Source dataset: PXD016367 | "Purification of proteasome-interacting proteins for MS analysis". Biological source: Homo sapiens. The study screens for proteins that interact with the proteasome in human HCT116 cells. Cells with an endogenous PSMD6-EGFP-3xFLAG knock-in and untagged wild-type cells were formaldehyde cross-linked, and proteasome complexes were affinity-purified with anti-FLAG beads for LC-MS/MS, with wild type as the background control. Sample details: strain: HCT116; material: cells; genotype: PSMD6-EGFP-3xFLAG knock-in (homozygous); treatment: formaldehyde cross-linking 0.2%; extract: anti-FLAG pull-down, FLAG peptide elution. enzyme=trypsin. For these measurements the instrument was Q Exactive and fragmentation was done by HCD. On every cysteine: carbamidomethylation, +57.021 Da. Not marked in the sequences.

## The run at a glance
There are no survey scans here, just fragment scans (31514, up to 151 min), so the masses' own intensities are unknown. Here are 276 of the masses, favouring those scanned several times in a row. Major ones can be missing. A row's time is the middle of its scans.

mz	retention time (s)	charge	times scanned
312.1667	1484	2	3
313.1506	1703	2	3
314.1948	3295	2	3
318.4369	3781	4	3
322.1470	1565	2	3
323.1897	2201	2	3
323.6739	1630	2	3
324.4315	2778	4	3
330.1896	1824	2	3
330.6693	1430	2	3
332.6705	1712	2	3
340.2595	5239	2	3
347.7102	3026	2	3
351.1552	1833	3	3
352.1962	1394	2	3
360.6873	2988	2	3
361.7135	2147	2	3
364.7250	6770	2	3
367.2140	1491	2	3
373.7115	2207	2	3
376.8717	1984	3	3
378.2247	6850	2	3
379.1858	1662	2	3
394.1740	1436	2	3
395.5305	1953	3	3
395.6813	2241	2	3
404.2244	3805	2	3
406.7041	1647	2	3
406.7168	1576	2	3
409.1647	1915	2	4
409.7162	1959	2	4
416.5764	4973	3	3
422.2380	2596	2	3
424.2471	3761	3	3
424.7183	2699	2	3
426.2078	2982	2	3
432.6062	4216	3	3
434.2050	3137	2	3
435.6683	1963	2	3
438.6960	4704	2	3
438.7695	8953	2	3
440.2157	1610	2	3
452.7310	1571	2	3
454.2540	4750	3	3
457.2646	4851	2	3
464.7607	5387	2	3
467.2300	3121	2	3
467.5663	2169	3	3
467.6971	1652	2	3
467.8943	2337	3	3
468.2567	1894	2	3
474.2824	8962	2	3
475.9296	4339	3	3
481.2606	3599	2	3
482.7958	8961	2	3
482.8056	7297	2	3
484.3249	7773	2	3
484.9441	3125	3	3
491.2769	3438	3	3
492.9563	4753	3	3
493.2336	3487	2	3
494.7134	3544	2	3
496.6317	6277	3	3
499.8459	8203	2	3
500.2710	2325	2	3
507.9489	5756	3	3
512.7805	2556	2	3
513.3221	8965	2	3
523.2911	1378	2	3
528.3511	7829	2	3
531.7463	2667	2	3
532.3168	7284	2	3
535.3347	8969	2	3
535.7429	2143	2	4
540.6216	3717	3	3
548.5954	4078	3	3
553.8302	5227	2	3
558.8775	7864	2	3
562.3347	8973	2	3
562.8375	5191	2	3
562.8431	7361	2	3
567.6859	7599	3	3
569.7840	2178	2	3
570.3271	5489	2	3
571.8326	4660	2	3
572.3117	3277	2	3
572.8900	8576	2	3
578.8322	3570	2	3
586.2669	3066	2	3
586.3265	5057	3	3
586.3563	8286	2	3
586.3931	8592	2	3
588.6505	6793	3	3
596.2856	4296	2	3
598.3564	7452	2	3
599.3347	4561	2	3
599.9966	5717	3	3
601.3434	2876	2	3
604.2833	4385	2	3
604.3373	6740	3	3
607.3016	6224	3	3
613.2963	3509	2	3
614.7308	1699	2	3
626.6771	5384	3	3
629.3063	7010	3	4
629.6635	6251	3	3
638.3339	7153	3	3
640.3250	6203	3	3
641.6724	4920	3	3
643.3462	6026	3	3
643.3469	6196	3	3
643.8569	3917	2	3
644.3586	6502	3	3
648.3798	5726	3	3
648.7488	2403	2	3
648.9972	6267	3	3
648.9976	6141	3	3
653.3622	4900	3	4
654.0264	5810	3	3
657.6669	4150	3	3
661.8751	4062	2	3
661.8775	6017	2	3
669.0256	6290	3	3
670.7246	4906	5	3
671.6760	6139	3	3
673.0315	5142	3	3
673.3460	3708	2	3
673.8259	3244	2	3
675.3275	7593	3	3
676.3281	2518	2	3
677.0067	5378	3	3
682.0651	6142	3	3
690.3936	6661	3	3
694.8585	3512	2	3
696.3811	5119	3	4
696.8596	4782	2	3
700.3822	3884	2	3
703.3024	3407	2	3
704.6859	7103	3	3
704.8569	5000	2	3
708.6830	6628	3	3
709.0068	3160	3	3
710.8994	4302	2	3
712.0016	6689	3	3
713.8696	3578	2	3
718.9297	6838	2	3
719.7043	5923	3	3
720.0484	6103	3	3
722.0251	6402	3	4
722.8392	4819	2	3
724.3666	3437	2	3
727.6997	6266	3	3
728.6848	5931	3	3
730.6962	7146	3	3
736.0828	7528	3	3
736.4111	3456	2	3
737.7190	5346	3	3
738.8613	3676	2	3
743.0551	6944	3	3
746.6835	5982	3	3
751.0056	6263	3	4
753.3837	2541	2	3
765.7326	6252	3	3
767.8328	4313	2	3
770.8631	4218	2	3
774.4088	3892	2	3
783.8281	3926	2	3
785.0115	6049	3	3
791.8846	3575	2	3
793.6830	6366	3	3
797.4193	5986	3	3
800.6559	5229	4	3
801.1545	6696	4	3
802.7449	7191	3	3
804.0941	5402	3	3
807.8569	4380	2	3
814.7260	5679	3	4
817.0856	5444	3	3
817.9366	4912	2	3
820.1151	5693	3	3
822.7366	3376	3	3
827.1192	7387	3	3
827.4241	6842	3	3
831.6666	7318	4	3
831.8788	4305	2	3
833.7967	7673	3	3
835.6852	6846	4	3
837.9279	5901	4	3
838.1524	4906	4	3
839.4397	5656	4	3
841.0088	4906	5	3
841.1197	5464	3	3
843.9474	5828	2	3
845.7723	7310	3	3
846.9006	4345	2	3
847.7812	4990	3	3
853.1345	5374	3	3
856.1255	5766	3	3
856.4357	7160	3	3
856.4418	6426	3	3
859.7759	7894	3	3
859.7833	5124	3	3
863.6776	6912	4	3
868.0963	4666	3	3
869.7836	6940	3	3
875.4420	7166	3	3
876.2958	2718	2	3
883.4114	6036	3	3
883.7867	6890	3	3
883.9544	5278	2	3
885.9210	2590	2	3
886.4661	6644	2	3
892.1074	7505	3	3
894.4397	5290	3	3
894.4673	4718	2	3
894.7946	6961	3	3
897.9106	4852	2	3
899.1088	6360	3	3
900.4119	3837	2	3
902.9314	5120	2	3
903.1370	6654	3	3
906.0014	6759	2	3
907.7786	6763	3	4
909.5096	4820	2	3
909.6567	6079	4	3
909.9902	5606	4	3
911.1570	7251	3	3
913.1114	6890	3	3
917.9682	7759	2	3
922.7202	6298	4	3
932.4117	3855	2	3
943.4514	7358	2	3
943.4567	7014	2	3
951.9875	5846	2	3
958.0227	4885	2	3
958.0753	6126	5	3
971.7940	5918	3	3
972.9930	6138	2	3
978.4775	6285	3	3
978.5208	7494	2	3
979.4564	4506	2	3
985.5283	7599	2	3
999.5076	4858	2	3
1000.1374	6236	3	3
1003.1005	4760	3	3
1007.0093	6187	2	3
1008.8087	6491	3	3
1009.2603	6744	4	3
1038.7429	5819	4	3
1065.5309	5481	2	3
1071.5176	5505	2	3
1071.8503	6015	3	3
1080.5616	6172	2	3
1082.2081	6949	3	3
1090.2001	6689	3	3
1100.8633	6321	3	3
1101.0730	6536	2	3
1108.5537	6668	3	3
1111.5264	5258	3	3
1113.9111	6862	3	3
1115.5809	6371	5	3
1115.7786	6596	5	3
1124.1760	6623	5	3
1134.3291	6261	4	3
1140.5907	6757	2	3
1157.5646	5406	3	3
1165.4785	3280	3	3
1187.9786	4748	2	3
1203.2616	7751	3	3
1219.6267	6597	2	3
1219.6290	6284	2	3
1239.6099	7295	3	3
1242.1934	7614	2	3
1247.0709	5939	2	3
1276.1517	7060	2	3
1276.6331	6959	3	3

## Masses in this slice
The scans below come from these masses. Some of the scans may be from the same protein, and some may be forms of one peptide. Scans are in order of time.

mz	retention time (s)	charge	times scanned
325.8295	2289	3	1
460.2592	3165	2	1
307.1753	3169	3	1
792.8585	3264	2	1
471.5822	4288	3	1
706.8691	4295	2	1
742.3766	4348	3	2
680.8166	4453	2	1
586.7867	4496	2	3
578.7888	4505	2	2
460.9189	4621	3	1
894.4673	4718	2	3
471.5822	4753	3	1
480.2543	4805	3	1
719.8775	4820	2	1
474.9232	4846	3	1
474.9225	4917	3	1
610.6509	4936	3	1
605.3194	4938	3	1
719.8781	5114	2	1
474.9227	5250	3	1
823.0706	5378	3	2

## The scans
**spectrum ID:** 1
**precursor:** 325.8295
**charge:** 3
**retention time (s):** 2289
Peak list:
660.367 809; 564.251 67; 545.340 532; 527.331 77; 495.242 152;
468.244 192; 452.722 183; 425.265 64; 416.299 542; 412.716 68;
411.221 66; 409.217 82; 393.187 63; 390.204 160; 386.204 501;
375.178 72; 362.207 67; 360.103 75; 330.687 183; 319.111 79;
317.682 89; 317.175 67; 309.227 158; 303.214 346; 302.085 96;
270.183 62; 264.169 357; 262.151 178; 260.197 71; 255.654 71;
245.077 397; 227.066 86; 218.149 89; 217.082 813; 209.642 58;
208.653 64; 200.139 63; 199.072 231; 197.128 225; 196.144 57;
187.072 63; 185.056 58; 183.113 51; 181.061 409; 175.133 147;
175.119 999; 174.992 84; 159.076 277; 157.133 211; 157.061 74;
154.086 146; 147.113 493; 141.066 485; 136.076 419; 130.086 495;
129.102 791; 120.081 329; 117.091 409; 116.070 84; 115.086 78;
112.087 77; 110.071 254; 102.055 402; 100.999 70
Assignment: DEADELRK
Confidence: 99%
Competing matches: none close
Fragment matches:
mz,ion
102.055,Imm-E
112.087,Imm-R-NH3
129.102,y1-H2O
130.086,y1-NH3
147.113,y1
200.139,y3-NH3(2+)
208.653,y3(2+)
217.082,a2
227.066,b2-H2O
245.077,b2
264.169,y4-H2O(2+)
303.214,y2
330.687,y5(2+)
416.299,y3
527.331,y4-H2O
545.340,y4
660.367,y5

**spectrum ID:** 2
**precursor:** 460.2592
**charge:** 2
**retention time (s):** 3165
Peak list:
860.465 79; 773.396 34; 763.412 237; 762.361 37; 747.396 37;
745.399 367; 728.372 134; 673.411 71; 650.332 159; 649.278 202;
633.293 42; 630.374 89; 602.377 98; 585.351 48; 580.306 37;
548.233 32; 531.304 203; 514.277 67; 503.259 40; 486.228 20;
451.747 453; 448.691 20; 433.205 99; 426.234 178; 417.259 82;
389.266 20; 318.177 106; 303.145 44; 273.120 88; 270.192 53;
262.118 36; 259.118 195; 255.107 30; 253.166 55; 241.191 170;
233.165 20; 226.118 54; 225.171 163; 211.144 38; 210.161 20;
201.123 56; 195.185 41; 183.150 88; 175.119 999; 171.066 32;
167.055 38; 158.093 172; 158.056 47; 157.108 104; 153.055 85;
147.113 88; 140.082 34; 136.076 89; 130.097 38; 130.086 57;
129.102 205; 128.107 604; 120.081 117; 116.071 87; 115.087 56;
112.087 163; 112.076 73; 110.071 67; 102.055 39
Assignment: RLFNVDR
Confidence: 99%
Competing matches: none close
Fragment matches:
mz,ion
112.087,Imm-R-NH3
120.081,Imm-F
157.108,y1-H2O
158.093,y1-NH3
175.119,y1
253.166,b2-NH3
262.118,internal FN
270.192,b2
273.120,y2-NH3
389.266,a3
417.259,b3
451.747,parent-NH3(2+)
486.228,y4-NH3
503.259,y4
514.277,b4-NH3
531.304,b4
602.377,a5
630.374,b5
633.293,y5-NH3
650.332,y5
728.372,b6-NH3
745.399,b6
763.412,y6

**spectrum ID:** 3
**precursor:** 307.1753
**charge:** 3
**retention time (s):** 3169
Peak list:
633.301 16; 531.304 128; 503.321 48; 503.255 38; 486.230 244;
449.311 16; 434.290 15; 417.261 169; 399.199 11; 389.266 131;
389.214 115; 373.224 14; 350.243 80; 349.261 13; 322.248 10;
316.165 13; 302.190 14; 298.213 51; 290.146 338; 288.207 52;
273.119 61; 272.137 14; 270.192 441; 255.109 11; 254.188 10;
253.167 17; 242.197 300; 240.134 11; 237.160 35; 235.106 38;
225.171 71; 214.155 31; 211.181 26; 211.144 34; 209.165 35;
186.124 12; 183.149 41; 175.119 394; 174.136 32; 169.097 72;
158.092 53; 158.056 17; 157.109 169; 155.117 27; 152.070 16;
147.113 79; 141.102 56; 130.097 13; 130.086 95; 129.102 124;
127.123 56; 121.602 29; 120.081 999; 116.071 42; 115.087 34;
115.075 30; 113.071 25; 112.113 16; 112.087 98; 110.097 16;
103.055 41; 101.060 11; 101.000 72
The same neutral mass as scan 2, in a different charge state and at about the same time. Shared peaks include scan 2's b2, b3, b4, y1 and y4.
Assignment: RLFNVDR
Confidence: 98%
Competing matches: none close
Fragment matches:
mz,ion
112.087,Imm-R-NH3
120.081,Imm-F
157.109,y1-H2O
158.092,y1-NH3
175.119,y1
242.197,a2
253.167,b2-NH3
270.192,b2
272.137,y2-H2O
273.119,y2-NH3
290.146,y2
389.214,y3
389.266,a3
417.261,b3
486.230,y4-NH3
503.255,y4
531.304,b4
633.301,y5-NH3

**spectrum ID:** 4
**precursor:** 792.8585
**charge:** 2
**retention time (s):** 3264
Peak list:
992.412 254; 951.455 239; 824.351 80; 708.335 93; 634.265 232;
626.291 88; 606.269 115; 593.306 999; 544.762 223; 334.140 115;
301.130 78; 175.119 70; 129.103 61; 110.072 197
Assignment: FGEYHKDDPSSFR
Confidence: 99%
Competing matches: none close
Fragment matches:
mz,ion
110.072,Imm-H
175.119,y1
301.130,internal YH
334.140,b3
544.762,y9(2+)
593.306,y5
606.269,a5
626.291,y10(2+)
634.265,b5
708.335,y6
951.455,y8
992.412,b8

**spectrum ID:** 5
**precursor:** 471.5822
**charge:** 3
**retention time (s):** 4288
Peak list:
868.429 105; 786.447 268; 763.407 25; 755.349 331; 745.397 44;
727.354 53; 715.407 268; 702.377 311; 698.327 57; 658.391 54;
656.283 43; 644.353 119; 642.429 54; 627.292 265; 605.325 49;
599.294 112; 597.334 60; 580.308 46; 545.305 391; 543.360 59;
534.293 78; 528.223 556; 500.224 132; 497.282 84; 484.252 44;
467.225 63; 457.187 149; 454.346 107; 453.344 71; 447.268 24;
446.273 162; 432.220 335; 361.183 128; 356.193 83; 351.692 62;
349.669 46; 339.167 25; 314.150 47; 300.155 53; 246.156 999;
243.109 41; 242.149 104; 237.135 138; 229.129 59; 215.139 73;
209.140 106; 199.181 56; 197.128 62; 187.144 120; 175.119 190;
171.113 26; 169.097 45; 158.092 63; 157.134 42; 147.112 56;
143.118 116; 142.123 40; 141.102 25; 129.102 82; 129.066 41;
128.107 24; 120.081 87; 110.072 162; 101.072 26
Assignment: HVGM(+31.99)AVAGLLADAR
Confidence: 85%
Competing matches: other - 15%
Fragment matches:
mz,ion
101.072,internal AG-CO
110.072,Imm-H
129.066,internal AG
143.118,internal AV-CO
158.092,y1-NH3
171.113,internal AV
175.119,y1
209.140,a2
229.129,y2-NH3
237.135,b2
242.149,internal AVA
246.156,y2
300.155,internal LAD
314.150,b6(2+)
349.669,b7(2+)
361.183,y3
432.220,y4
457.187,b4
528.223,b5
545.305,y5
599.294,a6
627.292,b6
658.391,y6
698.327,b7
715.407,y7
727.354,a8
755.349,b8
786.447,y8
868.429,b9

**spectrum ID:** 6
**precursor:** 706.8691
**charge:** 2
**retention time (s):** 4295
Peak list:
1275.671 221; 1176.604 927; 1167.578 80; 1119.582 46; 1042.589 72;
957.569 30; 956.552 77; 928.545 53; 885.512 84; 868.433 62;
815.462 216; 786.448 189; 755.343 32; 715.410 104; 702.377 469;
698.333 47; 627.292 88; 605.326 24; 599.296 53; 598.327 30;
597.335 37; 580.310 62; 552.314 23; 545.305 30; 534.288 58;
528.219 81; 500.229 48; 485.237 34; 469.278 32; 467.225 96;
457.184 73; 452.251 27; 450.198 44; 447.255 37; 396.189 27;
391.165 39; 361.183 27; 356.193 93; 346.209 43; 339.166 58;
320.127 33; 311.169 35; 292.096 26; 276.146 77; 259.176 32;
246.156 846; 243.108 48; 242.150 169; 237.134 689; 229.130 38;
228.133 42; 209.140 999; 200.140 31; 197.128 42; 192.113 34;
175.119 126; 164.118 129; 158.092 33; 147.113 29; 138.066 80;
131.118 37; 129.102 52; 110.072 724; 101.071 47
The same neutral mass as scan 5, at another charge and at about the same time. The peaks in common include that scan's b8, b9, y1, y2, y3, y5, y7 and y8.
Assignment: HVGM(+31.99)AVAGLLADAR
Confidence: 90%
Competing matches: none close
Fragment matches:
mz,ion
110.072,Imm-H
158.092,y1-NH3
175.119,y1
209.140,a2
228.133,internal VAG
229.130,y2-NH3
237.134,b2
242.150,internal AVA
246.156,y2
276.146,b3-H2O
292.096,internal GM(+31.99)A
320.127,internal VGM(+31.99)
361.183,y3
391.165,internal VGM(+31.99)A
457.184,b4
500.229,a5
528.219,b5
545.305,y5
599.296,a6
627.292,b6
698.333,b7
715.410,y7
755.343,b8
786.448,y8
868.433,b9
885.512,y9
956.552,y10
1119.582,y11
1167.578,b12
1176.604,y12
1275.671,y13

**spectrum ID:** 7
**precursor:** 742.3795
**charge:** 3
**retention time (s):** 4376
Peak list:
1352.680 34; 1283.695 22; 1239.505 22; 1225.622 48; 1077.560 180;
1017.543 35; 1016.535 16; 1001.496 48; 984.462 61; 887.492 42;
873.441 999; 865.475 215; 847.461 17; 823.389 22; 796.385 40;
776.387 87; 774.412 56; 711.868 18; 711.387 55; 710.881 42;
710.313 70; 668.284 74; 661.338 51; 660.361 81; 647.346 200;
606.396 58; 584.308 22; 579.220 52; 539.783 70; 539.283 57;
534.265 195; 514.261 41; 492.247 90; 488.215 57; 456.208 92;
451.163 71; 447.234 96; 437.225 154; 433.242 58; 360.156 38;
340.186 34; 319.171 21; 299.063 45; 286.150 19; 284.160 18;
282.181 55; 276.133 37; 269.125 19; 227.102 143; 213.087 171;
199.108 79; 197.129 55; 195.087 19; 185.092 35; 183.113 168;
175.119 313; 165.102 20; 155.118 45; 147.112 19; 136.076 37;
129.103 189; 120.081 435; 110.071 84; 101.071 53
Assignment: (+26.02)-VGVKPVGSDPDFQPELSGAGSR
Confidence: 85%
Competing matches: other - 15%
Fragment matches:
mz,ion
101.071,Imm-Q
120.081,Imm-F
155.118,a2
165.102,b2-H2O
175.119,y1
183.113,b2
185.092,internal DP-CO
197.129,b4-NH3(2+)
199.108,internal PE-CO
213.087,internal DP
227.102,internal PE
276.133,internal FQ
282.181,b3
319.171,y3
340.186,internal PEL
360.156,internal PDF
433.242,b9(2+)
437.225,y9(2+)
447.234,y5
456.208,internal PVGSD
488.215,internal PDFQ
492.247,y10-H2O(2+)
534.265,y6
539.283,b11(2+)
539.783,b11(2+) isotope
606.396,b6
647.346,y7
776.387,y8
847.461,b9-H2O
865.475,b9
873.441,y9
984.462,y10-NH3
1001.496,y10
1077.560,b11
1352.680,b13

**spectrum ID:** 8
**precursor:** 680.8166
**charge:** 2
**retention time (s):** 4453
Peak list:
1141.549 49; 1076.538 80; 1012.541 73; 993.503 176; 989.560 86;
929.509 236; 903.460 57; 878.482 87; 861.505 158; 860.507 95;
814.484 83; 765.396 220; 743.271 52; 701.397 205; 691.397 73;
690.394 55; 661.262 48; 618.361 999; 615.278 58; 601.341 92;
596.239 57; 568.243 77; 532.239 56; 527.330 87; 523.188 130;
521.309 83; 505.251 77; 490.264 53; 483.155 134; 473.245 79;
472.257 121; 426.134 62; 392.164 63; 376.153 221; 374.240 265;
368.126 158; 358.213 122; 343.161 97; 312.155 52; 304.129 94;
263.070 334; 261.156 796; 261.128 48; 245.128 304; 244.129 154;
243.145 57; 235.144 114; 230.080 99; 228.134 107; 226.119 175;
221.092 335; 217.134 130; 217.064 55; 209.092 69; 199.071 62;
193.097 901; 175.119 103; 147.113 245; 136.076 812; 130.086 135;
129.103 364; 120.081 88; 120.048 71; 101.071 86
Assignment: GYM(+15.99)DLM(+15.99)PFINK
Confidence: 99%
Competing matches: none close
Fragment matches:
mz,ion
120.081,Imm-F
129.103,y1-H2O
130.086,y1-NH3
136.076,Imm-Y
147.113,y1
193.097,a2
217.134,internal PF-CO
221.092,b2
228.134,internal IN
243.145,y2-H2O
244.129,y2-NH3
245.128,internal PF
261.128,internal LM(+15.99)
261.156,y2
263.070,internal M(+15.99)D
304.129,b3-CH4SO
358.213,internal PFI
368.126,b3
374.240,y3
376.153,internal M(+15.99)DL
392.164,internal M(+15.99)PF
426.134,internal YM(+15.99)D
472.257,internal PFIN
483.155,b4
505.251,internal LM(+15.99)PF
521.309,y4
523.188,internal M(+15.99)DLM(+15.99)
532.239,b5-CH4SO
568.243,a5
596.239,b5
601.341,y5-NH3
618.361,y5
701.397,y6-CH4SO
743.271,b6
765.396,y6
814.484,y7-CH4SO
878.482,y7
929.509,y8-CH4SO
993.503,y8
1076.538,y9-CH4SO

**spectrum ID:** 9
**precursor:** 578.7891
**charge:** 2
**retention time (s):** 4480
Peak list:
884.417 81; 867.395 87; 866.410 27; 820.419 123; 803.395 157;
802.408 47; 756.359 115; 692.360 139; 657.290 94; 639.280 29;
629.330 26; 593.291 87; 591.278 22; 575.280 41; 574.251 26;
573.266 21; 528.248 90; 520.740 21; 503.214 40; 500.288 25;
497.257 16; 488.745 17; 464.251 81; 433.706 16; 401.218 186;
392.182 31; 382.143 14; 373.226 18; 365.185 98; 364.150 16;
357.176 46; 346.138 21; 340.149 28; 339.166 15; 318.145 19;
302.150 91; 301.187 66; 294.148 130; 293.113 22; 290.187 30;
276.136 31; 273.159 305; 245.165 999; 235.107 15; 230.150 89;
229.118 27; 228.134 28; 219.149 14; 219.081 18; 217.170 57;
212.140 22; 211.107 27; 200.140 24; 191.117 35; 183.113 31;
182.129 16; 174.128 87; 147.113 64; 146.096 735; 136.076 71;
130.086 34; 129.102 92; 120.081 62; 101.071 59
Assignment: (+26.02)-VFQVEYAM(+15.99)K
Confidence: 85%
Competing matches: other - 15%
Fragment matches:
mz,ion
101.071,Imm-Q
120.081,Imm-F
129.102,y1-H2O
130.086,y1-NH3
136.076,Imm-Y
147.113,y1
200.140,internal QV-CO
211.107,internal VE-H2O
219.081,internal AM(+15.99)
228.134,internal QV
229.118,internal VE
230.150,y2-CH4SO
235.107,internal YA
245.165,a2
273.159,b2
276.136,y2-H2O
293.113,internal EY
294.148,y2
301.187,y3-CH4SO
339.166,internal QVE-H2O
346.138,internal EYA-H2O
357.176,internal QVE
364.150,internal EYA
365.185,y3
373.226,a3
382.143,internal YAM(+15.99)
392.182,internal VEY
401.218,b3
433.706,y7-H2O(2+)
464.251,y4-CH4SO
500.288,b4
528.248,y4
593.291,y5-CH4SO
629.330,b5
639.280,y5-H2O
657.290,y5
692.360,y6-CH4SO
756.359,y6
820.419,y7-CH4SO
866.410,y7-H2O
867.395,y7-NH3
884.417,y7

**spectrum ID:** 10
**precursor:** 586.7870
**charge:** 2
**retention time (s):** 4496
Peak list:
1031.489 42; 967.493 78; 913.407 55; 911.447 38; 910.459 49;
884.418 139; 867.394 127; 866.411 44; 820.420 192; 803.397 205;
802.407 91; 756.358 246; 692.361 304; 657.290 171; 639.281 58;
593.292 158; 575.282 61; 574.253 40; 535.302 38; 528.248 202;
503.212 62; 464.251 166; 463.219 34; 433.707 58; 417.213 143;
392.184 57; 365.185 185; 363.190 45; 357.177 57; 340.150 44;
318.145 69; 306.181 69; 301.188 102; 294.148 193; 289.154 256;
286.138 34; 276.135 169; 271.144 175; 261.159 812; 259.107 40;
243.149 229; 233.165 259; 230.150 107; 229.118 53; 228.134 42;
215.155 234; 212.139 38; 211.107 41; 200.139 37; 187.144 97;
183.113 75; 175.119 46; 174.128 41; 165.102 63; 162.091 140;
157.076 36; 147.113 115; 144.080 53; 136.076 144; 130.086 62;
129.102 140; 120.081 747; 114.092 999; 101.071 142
Against scan 9, this peptide measures about 16.00 Da heavier. Recurring here: that scan's y1, y2, y3, y4, y5, y6 and y7. Moved by the same mass: scan 9's b2 to 289.154, b3 to 417.213.
Assignment: (+42.01)-VFQVEYAM(+15.99)K
Confidence: 85%
Competing matches: other - 15%
Fragment matches:
mz,ion
101.071,Imm-Q
114.092,a1
120.081,Imm-F
129.102,y1-H2O
130.086,y1-NH3
136.076,Imm-Y
147.113,y1
200.139,internal QV-CO
211.107,internal VE-H2O
228.134,internal QV
229.118,internal VE
230.150,y2-CH4SO
261.159,a2
271.144,b2-H2O
276.135,y2-H2O
289.154,b2
294.148,y2
301.188,y3-CH4SO
357.177,internal QVE
365.185,y3
392.184,internal VEY
417.213,b3
433.707,y7-H2O(2+)
463.219,internal VEYA
464.251,y4-CH4SO
528.248,y4
593.292,y5-CH4SO
639.281,y5-H2O
657.290,y5
692.361,y6-CH4SO
756.358,y6
820.420,y7-CH4SO
866.411,y7-H2O
867.394,y7-NH3
884.418,y7
967.493,y8-CH4SO
1031.489,y8

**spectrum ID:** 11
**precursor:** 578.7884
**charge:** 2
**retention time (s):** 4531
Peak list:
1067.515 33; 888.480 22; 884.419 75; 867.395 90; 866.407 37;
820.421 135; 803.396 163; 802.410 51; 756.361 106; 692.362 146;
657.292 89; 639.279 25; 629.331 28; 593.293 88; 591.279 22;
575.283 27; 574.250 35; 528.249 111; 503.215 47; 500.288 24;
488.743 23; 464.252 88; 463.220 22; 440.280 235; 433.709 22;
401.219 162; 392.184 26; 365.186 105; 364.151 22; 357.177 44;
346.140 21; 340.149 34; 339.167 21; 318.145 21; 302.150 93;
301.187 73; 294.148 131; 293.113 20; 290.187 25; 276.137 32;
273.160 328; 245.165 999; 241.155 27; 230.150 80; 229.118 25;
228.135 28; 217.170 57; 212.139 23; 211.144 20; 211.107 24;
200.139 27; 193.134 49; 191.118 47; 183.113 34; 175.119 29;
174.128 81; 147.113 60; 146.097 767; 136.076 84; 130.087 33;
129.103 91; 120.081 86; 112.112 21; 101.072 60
Same precursor as scan 9. The peaks in common include scan 9's b5, y1, y2, y3, y4, y5, y6 and y7.
Assignment: (+26.02)-VFQVEYAM(+15.99)K
Confidence: 85%
Competing matches: other - 15%
Fragment matches:
mz,ion
101.072,Imm-Q
120.081,Imm-F
129.103,y1-H2O
130.087,y1-NH3
136.076,Imm-Y
147.113,y1
200.139,internal QV-CO
211.107,internal VE-H2O
228.135,internal QV
229.118,internal VE
230.150,y2-CH4SO
245.165,a2
273.160,b2
276.137,y2-H2O
293.113,internal EY
294.148,y2
301.187,y3-CH4SO
339.167,internal QVE-H2O
346.140,internal EYA-H2O
357.177,internal QVE
364.151,internal EYA
365.186,y3
392.184,internal VEY
401.219,b3
433.709,y7-H2O(2+)
463.220,internal VEYA
464.252,y4-CH4SO
500.288,b4
528.249,y4
593.293,y5-CH4SO
629.331,b5
639.279,y5-H2O
657.292,y5
692.362,y6-CH4SO
756.361,y6
820.421,y7-CH4SO
866.407,y7-H2O
867.395,y7-NH3
884.419,y7

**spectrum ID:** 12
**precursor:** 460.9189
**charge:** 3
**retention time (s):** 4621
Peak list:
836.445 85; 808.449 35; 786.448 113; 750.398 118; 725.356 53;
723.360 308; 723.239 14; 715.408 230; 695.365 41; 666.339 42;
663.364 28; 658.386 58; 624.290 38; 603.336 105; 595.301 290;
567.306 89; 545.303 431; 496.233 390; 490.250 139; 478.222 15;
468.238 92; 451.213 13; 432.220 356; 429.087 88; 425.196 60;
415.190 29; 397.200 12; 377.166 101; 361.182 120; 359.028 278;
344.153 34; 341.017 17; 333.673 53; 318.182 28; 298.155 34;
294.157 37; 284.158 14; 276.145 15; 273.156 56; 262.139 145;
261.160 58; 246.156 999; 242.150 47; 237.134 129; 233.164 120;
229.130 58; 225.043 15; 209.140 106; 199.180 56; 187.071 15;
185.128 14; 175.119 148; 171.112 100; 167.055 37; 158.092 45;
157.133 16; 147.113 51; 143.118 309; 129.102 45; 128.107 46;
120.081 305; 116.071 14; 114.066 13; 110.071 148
Compared with scan 6, the neutral mass is about 31.99 Da lighter. The peaks in common include scan 6's b2, y1, y2, y3, y5, y7 and y8. Shifted by that mass: scan 6's b4 to 425.196, b5 to 496.233, b6 to 595.301, b7 to 666.339, b8 to 723.360.
Assignment: HVGMAVAGLLADAR
Confidence: 99%
Competing matches: none close
Fragment matches:
mz,ion
110.071,Imm-H
143.118,internal AV-CO
157.133,internal LA-CO
158.092,y1-NH3
171.112,internal AV
175.119,y1
185.128,internal LA
187.071,internal AD
209.140,a2
229.130,y2-NH3
237.134,b2
242.150,internal AVA
246.156,y2
273.156,y5(2+)
276.145,b3-H2O
294.157,b3
298.155,b6(2+)
333.673,b7(2+)
344.153,y3-NH3
361.182,y3
397.200,a4
415.190,y4-NH3
425.196,b4
432.220,y4
468.238,a5
478.222,b5-H2O
496.233,b5
545.303,y5
567.306,a6
595.301,b6
658.386,y6
666.339,b7
695.365,a8
715.408,y7
723.360,b8
786.448,y8
808.449,a9
836.445,b9

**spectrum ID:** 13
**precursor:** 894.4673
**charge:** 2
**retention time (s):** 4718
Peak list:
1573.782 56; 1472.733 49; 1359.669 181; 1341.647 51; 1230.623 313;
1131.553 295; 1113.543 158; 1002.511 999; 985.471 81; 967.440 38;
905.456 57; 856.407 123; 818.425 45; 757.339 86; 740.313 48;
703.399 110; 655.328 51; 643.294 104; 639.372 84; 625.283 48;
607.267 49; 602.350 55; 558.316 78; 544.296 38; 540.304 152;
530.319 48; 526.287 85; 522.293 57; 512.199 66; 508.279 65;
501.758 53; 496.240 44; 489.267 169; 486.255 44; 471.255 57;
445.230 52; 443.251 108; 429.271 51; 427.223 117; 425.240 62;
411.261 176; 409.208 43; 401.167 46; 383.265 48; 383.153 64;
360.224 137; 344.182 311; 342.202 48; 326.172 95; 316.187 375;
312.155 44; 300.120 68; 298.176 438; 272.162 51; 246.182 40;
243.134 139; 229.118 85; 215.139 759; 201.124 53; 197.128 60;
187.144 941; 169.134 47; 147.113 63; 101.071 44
Assignment: TITLEVEPSDTIENVK
Confidence: 99%
Competing matches: none close
Fragment matches:
mz,ion
147.113,y1
187.144,a2
197.128,b2-H2O
201.124,internal EV-CO
215.139,b2
229.118,internal EV
243.134,internal LE
246.182,y2
298.176,b3-H2O
300.120,internal PSD
316.187,b3
326.172,internal VEP
342.202,internal LEV
344.182,internal TLE
360.224,y3
401.167,internal PSDT
411.261,b4-H2O
429.271,b4
443.251,internal TLEV
471.255,y4-H2O
489.267,y4
501.758,y9(2+)
530.319,a5
540.304,b5-H2O
558.316,b5
602.350,y5
639.372,b6-H2O
643.294,internal PSDTIE
703.399,y6
818.425,y7
905.456,y8
1002.511,y9
1113.543,y10-H2O
1131.553,y10
1230.623,y11
1341.647,y12-H2O
1359.669,y12

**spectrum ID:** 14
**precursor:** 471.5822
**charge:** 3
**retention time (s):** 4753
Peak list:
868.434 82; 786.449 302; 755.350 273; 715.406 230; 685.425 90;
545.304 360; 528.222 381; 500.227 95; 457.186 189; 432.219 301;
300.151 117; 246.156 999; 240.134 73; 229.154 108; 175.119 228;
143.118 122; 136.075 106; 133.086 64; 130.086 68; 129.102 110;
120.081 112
Relative to scan 12, this peptide measures about 31.99 Da heavier. Shared peaks include scan 12's y1, y2, y4, y5, y7 and y8. Moved by the same mass: scan 12's b4 to 457.186, b5 to 528.222, b8 to 755.350, b9 to 868.434.
Assignment: H(+15.99)VGM(+15.99)AVAGLLADAR
Confidence: 70%
Competing matches: other - 30%
Fragment matches:
mz,ion
175.119,y1
246.156,y2
432.219,y4
457.186,b4
500.227,a5
528.222,b5
545.304,y5
715.406,y7
755.350,b8
786.449,y8
868.434,b9

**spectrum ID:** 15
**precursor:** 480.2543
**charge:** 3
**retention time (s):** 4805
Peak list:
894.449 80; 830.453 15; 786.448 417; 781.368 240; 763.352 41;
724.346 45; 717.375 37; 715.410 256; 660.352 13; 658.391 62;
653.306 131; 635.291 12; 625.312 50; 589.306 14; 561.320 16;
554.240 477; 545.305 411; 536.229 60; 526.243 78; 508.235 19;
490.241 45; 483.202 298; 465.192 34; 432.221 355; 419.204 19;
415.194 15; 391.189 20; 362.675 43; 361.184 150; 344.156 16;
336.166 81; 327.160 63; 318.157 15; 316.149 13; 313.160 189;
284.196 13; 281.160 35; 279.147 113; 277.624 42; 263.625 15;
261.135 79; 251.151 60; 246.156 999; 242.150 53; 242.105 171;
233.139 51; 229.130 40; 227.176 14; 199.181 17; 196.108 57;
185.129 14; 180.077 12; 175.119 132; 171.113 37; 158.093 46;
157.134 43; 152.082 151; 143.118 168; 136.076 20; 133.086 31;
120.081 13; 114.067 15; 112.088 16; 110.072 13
Relative to scan 12, the neutral mass is about 58.01 Da heavier. Shared peaks include that scan's y1, y2, y3, y4, y5, y6, y7 and y8. Moved by the same mass, divided by the ion's charge: that scan's b4 to 483.202, b5 to 554.240, b6 to 653.306, b6(2+) to 327.160, b7 to 724.346.
Assignment: (+42.01)-HVGM(+15.99)AVAGLLADAR
Confidence: 90%
Competing matches: none close
Fragment matches:
mz,ion
110.072,Imm-H
112.088,Imm-R-NH3
143.118,internal AV-CO
152.082,a1
157.134,internal LA-CO
158.093,y1-NH3
171.113,internal AV
175.119,y1
180.077,b1
185.129,internal LA
199.181,internal LL-CO
227.176,internal LL
229.130,y2-NH3
242.105,b4(2+)
242.150,internal AVA
246.156,y2
251.151,a2
261.135,b2-H2O
277.624,b5(2+)
279.147,b2
284.196,internal GLL
318.157,b3-H2O
327.160,b6(2+)
336.166,b3
344.156,y3-NH3
361.184,y3
362.675,b7(2+)
391.189,b8(2+)
415.194,y4-NH3
419.204,b4-CH4SO
432.221,y4
465.192,b4-H2O
483.202,b4
490.241,b5-CH4SO
526.243,a5
536.229,b5-H2O
545.305,y5
554.240,b5
589.306,b6-CH4SO
625.312,a6
653.306,b6
658.391,y6
660.352,b7-CH4SO
715.410,y7
724.346,b7
763.352,b8-H2O
781.368,b8
786.448,y8
830.453,b9-CH4SO
894.449,b9

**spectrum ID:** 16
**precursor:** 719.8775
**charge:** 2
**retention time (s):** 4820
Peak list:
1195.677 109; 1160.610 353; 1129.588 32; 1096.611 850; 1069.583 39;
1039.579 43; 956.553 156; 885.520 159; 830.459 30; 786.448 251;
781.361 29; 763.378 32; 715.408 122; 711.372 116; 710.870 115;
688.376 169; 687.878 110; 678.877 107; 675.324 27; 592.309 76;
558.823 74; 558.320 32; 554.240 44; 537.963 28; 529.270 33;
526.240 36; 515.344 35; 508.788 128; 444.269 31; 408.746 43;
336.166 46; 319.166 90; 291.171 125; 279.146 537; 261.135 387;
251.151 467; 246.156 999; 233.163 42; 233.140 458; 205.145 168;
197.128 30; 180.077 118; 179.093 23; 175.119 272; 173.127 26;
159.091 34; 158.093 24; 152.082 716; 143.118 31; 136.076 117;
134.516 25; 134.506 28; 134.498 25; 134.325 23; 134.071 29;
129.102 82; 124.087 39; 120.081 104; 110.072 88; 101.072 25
Same neutral mass as scan 15, in a different charge state and at about the same time. Shared peaks include that scan's b2, b3, b5, b8, y1, y2, y7 and y8.
Assignment: (+42.01)-HVGM(+15.99)AVAGLLADAR
Confidence: 75%
Competing matches: other - 25%
Fragment matches:
mz,ion
110.072,Imm-H
152.082,a1
158.093,y1-NH3
175.119,y1
180.077,b1
246.156,y2
251.151,a2
261.135,b2-H2O
279.146,b2
336.166,b3
554.240,b5
687.878,parent-CH4SO(2+)
688.376,parent-CH4SO(2+) isotope
710.870,parent-H2O(2+)
711.372,parent-H2O(2+) isotope
715.408,y7
781.361,b8
786.448,y8
830.459,b9-CH4SO
885.520,y9
956.553,y10
1096.611,y12-CH4SO
1160.610,y12
1195.677,y13-CH4SO

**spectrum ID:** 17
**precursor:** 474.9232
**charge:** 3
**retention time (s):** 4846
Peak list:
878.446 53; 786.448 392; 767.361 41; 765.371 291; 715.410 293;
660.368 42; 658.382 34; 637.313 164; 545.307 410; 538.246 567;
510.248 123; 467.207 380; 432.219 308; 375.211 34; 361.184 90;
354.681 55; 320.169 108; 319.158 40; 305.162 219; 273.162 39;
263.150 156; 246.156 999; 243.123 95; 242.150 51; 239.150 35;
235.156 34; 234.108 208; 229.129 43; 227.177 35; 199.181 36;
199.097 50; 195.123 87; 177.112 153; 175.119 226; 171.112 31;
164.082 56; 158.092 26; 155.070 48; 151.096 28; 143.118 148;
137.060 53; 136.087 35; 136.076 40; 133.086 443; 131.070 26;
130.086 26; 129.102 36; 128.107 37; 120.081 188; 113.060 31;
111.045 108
Relative to scan 15, this peptide measures about 15.99 Da lighter. The peaks in common include scan 15's y1, y2, y3, y4, y5, y6, y7 and y8. Shifted by that mass, divided by the ion's charge: that scan's b1 to 164.082, b2 to 263.150, b3 to 320.169, b4 to 467.207, b4(2+) to 234.108.
Assignment: (+26.02)-HVGM(+15.99)AVAGLLADAR
Confidence: 90%
Competing matches: none close
Fragment matches:
mz,ion
136.087,a1
143.118,internal AV-CO
158.092,y1-NH3
164.082,b1
171.112,internal AV
175.119,y1
199.181,internal LL-CO
227.177,internal LL
229.129,y2-NH3
234.108,b4(2+)
235.156,a2
242.150,internal AVA
246.156,y2
263.150,b2
319.158,b6(2+)
320.169,b3
354.681,b7(2+)
361.184,y3
432.219,y4
467.207,b4
510.248,a5
538.246,b5
545.307,y5
637.313,b6
658.382,y6
715.410,y7
765.371,b8
786.448,y8
878.446,b9

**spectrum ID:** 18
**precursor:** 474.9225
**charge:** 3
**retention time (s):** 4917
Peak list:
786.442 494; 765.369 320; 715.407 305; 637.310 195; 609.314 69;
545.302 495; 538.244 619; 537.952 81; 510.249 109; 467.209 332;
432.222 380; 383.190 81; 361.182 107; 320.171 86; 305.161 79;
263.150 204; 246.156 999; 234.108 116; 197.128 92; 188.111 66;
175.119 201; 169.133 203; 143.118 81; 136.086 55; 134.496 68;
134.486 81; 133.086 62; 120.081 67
The same precursor as scan 17. The peaks in common include that scan's b8, y1, y2, y3, y4, y5, y7 and y8.
Assignment: (+26.02)-HVGM(+15.99)AVAGLLADAR
Confidence: 85%
Competing matches: other - 15%
Fragment matches:
mz,ion
136.086,a1
175.119,y1
234.108,b4(2+)
246.156,y2
263.150,b2
320.171,b3
361.182,y3
383.190,b8(2+)
432.222,y4
467.209,b4
510.249,a5
538.244,b5
545.302,y5
609.314,a6
637.310,b6
715.407,y7
765.369,b8
786.442,y8

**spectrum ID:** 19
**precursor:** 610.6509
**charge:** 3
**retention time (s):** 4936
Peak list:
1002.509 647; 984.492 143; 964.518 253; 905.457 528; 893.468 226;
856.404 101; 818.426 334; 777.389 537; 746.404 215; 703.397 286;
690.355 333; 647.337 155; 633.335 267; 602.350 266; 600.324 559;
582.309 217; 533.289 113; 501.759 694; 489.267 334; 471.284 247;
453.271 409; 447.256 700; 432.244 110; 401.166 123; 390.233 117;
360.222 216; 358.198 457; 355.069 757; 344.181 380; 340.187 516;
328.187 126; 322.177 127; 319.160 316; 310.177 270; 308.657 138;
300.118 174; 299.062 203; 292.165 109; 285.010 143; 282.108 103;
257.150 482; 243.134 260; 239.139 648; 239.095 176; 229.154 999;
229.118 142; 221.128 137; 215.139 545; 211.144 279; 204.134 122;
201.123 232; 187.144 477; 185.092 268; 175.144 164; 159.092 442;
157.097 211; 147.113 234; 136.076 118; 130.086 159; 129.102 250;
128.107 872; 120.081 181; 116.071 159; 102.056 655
Compared with scan 13, this peptide measures about 42.01 Da heavier. Shared peaks include scan 13's y3, y4, y5, y6, y7, y8, y9 and y9(2+). Shifted by that mass: that scan's b2 to 257.150, b3 to 358.198, b4 to 471.284, b5 to 600.324.
Assignment: (+42.01)-TITLEVEPSDTIENVK
Confidence: 90%
Competing matches: none close
Fragment matches:
mz,ion
102.056,Imm-E
116.071,a1
129.102,y1-H2O
130.086,y1-NH3
147.113,y1
157.097,internal PS-CO
185.092,internal PS
187.144,internal IT-CO
201.123,internal EV-CO
215.139,internal IT
229.118,internal EV
229.154,a2
239.139,b2-H2O
243.134,internal LE
257.150,b2
282.108,internal PSD-H2O
300.118,internal PSD
340.187,b3-H2O
344.181,internal TLE
358.198,b3
360.222,y3
401.166,internal PSDT
453.271,b4-H2O
471.284,b4
489.267,y4
501.759,y9(2+)
582.309,b5-H2O
600.324,b5
602.350,y5
703.397,y6
818.426,y7
905.457,y8
984.492,y9-H2O
1002.509,y9

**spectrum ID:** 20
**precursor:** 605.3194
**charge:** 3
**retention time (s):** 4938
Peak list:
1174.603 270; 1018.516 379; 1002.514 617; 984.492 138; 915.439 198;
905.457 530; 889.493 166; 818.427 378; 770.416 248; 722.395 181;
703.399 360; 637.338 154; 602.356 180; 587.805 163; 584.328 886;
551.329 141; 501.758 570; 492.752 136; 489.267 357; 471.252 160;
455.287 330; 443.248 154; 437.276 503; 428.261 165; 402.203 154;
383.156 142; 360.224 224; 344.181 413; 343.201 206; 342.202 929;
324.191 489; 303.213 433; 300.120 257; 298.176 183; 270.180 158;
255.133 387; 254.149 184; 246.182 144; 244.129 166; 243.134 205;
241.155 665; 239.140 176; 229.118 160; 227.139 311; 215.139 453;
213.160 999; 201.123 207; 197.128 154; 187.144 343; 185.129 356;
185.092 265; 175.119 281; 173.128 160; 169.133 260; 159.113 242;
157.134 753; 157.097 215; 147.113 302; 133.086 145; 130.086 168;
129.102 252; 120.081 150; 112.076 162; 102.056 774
Compared with scan 13, the neutral mass is about 26.02 Da heavier. The peaks in common include scan 13's y3, y4, y5, y6, y7, y8, y9 and y9(2+). Shifted by that mass: that scan's b2 to 241.155, b3 to 342.202, b4 to 455.287, b5 to 584.328.
Assignment: (+26.02)-TITLEVEPSDTIENVK
Confidence: 80%
Competing matches: other - 20%
Fragment matches:
mz,ion
102.056,Imm-E
129.102,y1-H2O
130.086,y1-NH3
147.113,y1
157.097,internal PS-CO
185.092,internal PS
187.144,internal IT-CO
197.128,internal IT-H2O
201.123,internal EV-CO
213.160,a2
215.139,internal IT
229.118,internal EV
241.155,b2
243.134,internal LE
246.182,y2
300.120,internal PSD
324.191,b3-H2O
342.202,b3
343.201,y3-NH3
344.181,internal TLE
360.224,y3
437.276,b4-H2O
443.248,internal TLEV
455.287,b4
471.252,y4-H2O
489.267,y4
492.752,y9-H2O(2+)
501.758,y9(2+)
584.328,b5
602.356,y5
703.399,y6
818.427,y7
905.457,y8
984.492,y9-H2O
1002.514,y9

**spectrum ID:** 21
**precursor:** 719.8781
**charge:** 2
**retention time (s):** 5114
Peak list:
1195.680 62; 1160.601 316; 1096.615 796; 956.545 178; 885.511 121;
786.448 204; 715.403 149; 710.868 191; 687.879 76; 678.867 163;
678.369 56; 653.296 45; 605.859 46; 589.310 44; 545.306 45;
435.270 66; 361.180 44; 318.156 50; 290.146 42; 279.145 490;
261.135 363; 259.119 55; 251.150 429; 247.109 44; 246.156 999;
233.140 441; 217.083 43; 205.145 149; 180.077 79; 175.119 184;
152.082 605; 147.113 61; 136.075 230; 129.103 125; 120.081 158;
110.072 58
Same neutral mass as scan 15, at another charge, but 5 min later. Shared peaks include scan 15's b2, b6, y1, y2, y3, y5, y7 and y8.
Assignment: (+42.01)-HVGM(+15.99)AVAGLLADAR
Confidence: 85%
Competing matches: other - 15%
Fragment matches:
mz,ion
110.072,Imm-H
152.082,a1
175.119,y1
180.077,b1
246.156,y2
251.150,a2
261.135,b2-H2O
279.145,b2
318.156,b3-H2O
361.180,y3
545.306,y5
589.310,b6-CH4SO
653.296,b6
687.879,parent-CH4SO(2+)
710.868,parent-H2O(2+)
715.403,y7
786.448,y8
885.511,y9
956.545,y10
1096.615,y12-CH4SO
1160.601,y12
1195.680,y13-CH4SO

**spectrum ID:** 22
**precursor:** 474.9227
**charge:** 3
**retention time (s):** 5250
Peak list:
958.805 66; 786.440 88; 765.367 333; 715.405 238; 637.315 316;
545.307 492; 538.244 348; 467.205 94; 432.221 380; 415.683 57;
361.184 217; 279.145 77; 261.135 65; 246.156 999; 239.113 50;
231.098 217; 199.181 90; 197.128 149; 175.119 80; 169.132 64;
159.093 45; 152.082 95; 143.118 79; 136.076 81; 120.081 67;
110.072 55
Compared with scan 15, the neutral mass is about 15.99 Da lighter. Shared peaks include scan 15's b2, y1, y2, y3, y4, y5, y7 and y8. Shifted by that mass: that scan's b4 to 467.205, b5 to 538.244, b6 to 637.315, b8 to 765.367.
Assignment: (+42.01)-HVGMAVAGLLADAR
Confidence: 80%
Competing matches: other - 20%
Fragment matches:
mz,ion
110.072,Imm-H
152.082,a1
175.119,y1
246.156,y2
261.135,b2-H2O
279.145,b2
361.184,y3
432.221,y4
467.205,b4
538.244,b5
545.307,y5
637.315,b6
715.405,y7
765.367,b8
786.440,y8

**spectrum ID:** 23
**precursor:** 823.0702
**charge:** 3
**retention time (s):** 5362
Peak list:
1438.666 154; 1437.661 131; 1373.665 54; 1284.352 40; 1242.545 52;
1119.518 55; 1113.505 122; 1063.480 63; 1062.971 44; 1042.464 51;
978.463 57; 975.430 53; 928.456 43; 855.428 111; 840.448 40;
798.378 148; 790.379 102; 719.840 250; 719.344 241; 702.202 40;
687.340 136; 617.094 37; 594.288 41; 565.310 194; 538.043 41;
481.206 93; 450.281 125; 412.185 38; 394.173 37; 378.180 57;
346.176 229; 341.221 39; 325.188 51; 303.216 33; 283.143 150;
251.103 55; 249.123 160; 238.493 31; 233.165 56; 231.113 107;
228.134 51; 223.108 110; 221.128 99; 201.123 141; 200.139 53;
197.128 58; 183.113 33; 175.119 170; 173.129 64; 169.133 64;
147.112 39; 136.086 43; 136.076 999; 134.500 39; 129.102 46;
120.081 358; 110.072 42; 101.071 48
Assignment: ISYFTFIGTPVQATNM(+15.99)N(+0.98)DFKR
Confidence: 75%
Competing matches: ISYFTFIGTPVQATN(+0.98)M(+15.99)NDFKR - 20%
These differ only in where the modification sits.
Fragment matches (first sequence):
mz,ion
101.071,Imm-Q
120.081,Imm-F
136.076,Imm-Y
169.133,internal PV-CO
173.129,a2
175.119,y1
183.113,b2-H2O
197.128,internal PV
200.139,internal VQ-CO
201.123,b2
221.128,internal FT-CO
223.108,internal SY-CO
228.134,internal VQ
231.113,internal FT-H2O
249.123,internal FT
251.103,internal SY
303.216,y2
325.188,internal PVQ
346.176,b3-H2O
412.185,internal YFT
450.281,y3
565.310,y4
594.288,b5-H2O
687.340,y12-CH4SO(2+)
719.344,y12(2+)
719.840,y12(2+) isotope
798.378,y14(2+)
928.456,y16(2+)
978.463,y8-CH4SO
1042.464,y8
1113.505,y9

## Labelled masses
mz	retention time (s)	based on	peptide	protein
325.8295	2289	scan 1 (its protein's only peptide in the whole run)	DEADELRK	APOL2 (rests on one peptide)
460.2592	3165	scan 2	RLFNVDR	PSMA3
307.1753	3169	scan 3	RLFNVDR	PSMA3
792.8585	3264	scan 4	FGEYHKDDPSSFR	SEC23A
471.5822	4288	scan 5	HVGM(+31.99)AVAGLLADAR	PSMA3
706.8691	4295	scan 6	HVGM(+31.99)AVAGLLADAR	PSMA3
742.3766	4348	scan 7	(+26.02)-VGVKPVGSDPDFQPELSGAGSR	TXNL1
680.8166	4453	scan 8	GYM(+15.99)DLM(+15.99)PFINK	TXNL1
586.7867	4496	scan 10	(+42.01)-VFQVEYAM(+15.99)K	PSMA3
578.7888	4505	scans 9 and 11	(+26.02)-VFQVEYAM(+15.99)K	PSMA3
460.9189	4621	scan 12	HVGMAVAGLLADAR	PSMA3
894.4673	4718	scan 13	TITLEVEPSDTIENVK	UBA52 (or a close relative)
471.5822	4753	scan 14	H(+15.99)VGM(+15.99)AVAGLLADAR (uncertain)	PSMA3, if the peptide is right
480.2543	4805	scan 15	(+42.01)-HVGM(+15.99)AVAGLLADAR	PSMA3
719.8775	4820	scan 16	(+42.01)-HVGM(+15.99)AVAGLLADAR (uncertain)	PSMA3, if the peptide is right
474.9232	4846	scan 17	(+26.02)-HVGM(+15.99)AVAGLLADAR	PSMA3
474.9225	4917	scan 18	(+26.02)-HVGM(+15.99)AVAGLLADAR	PSMA3
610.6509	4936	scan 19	(+42.01)-TITLEVEPSDTIENVK	UBA52 (or a close relative)
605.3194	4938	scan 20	(+26.02)-TITLEVEPSDTIENVK (uncertain)	UBA52 (or a close relative), if the peptide is right
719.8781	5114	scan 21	(+42.01)-HVGM(+15.99)AVAGLLADAR	PSMA3
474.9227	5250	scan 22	(+42.01)-HVGMAVAGLLADAR (uncertain)	PSMA3, if the peptide is right
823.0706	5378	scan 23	ISYFTFIGTPVQATNM(+15.99)N(+0.98)DFKR (site uncertain)	TXNL1

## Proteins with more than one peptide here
- Scans 2, 3, 5, 6, 9, 10, 11, 12, 15, 17, 18 and 21: 3 peptides of Proteasome subunit alpha type-3 (PSMA3, P25788). These scans cover residues 21-29 and 66-86 of its 255 residues. Scans 14, 16 and 22 may belong here too.
- Scans 7, 8 and 23: 3 peptides of Thioredoxin-like protein 1 (TXNL1, O43396). These scans cover residues 2-23, 122-132 and 260-280 of its 289 residues.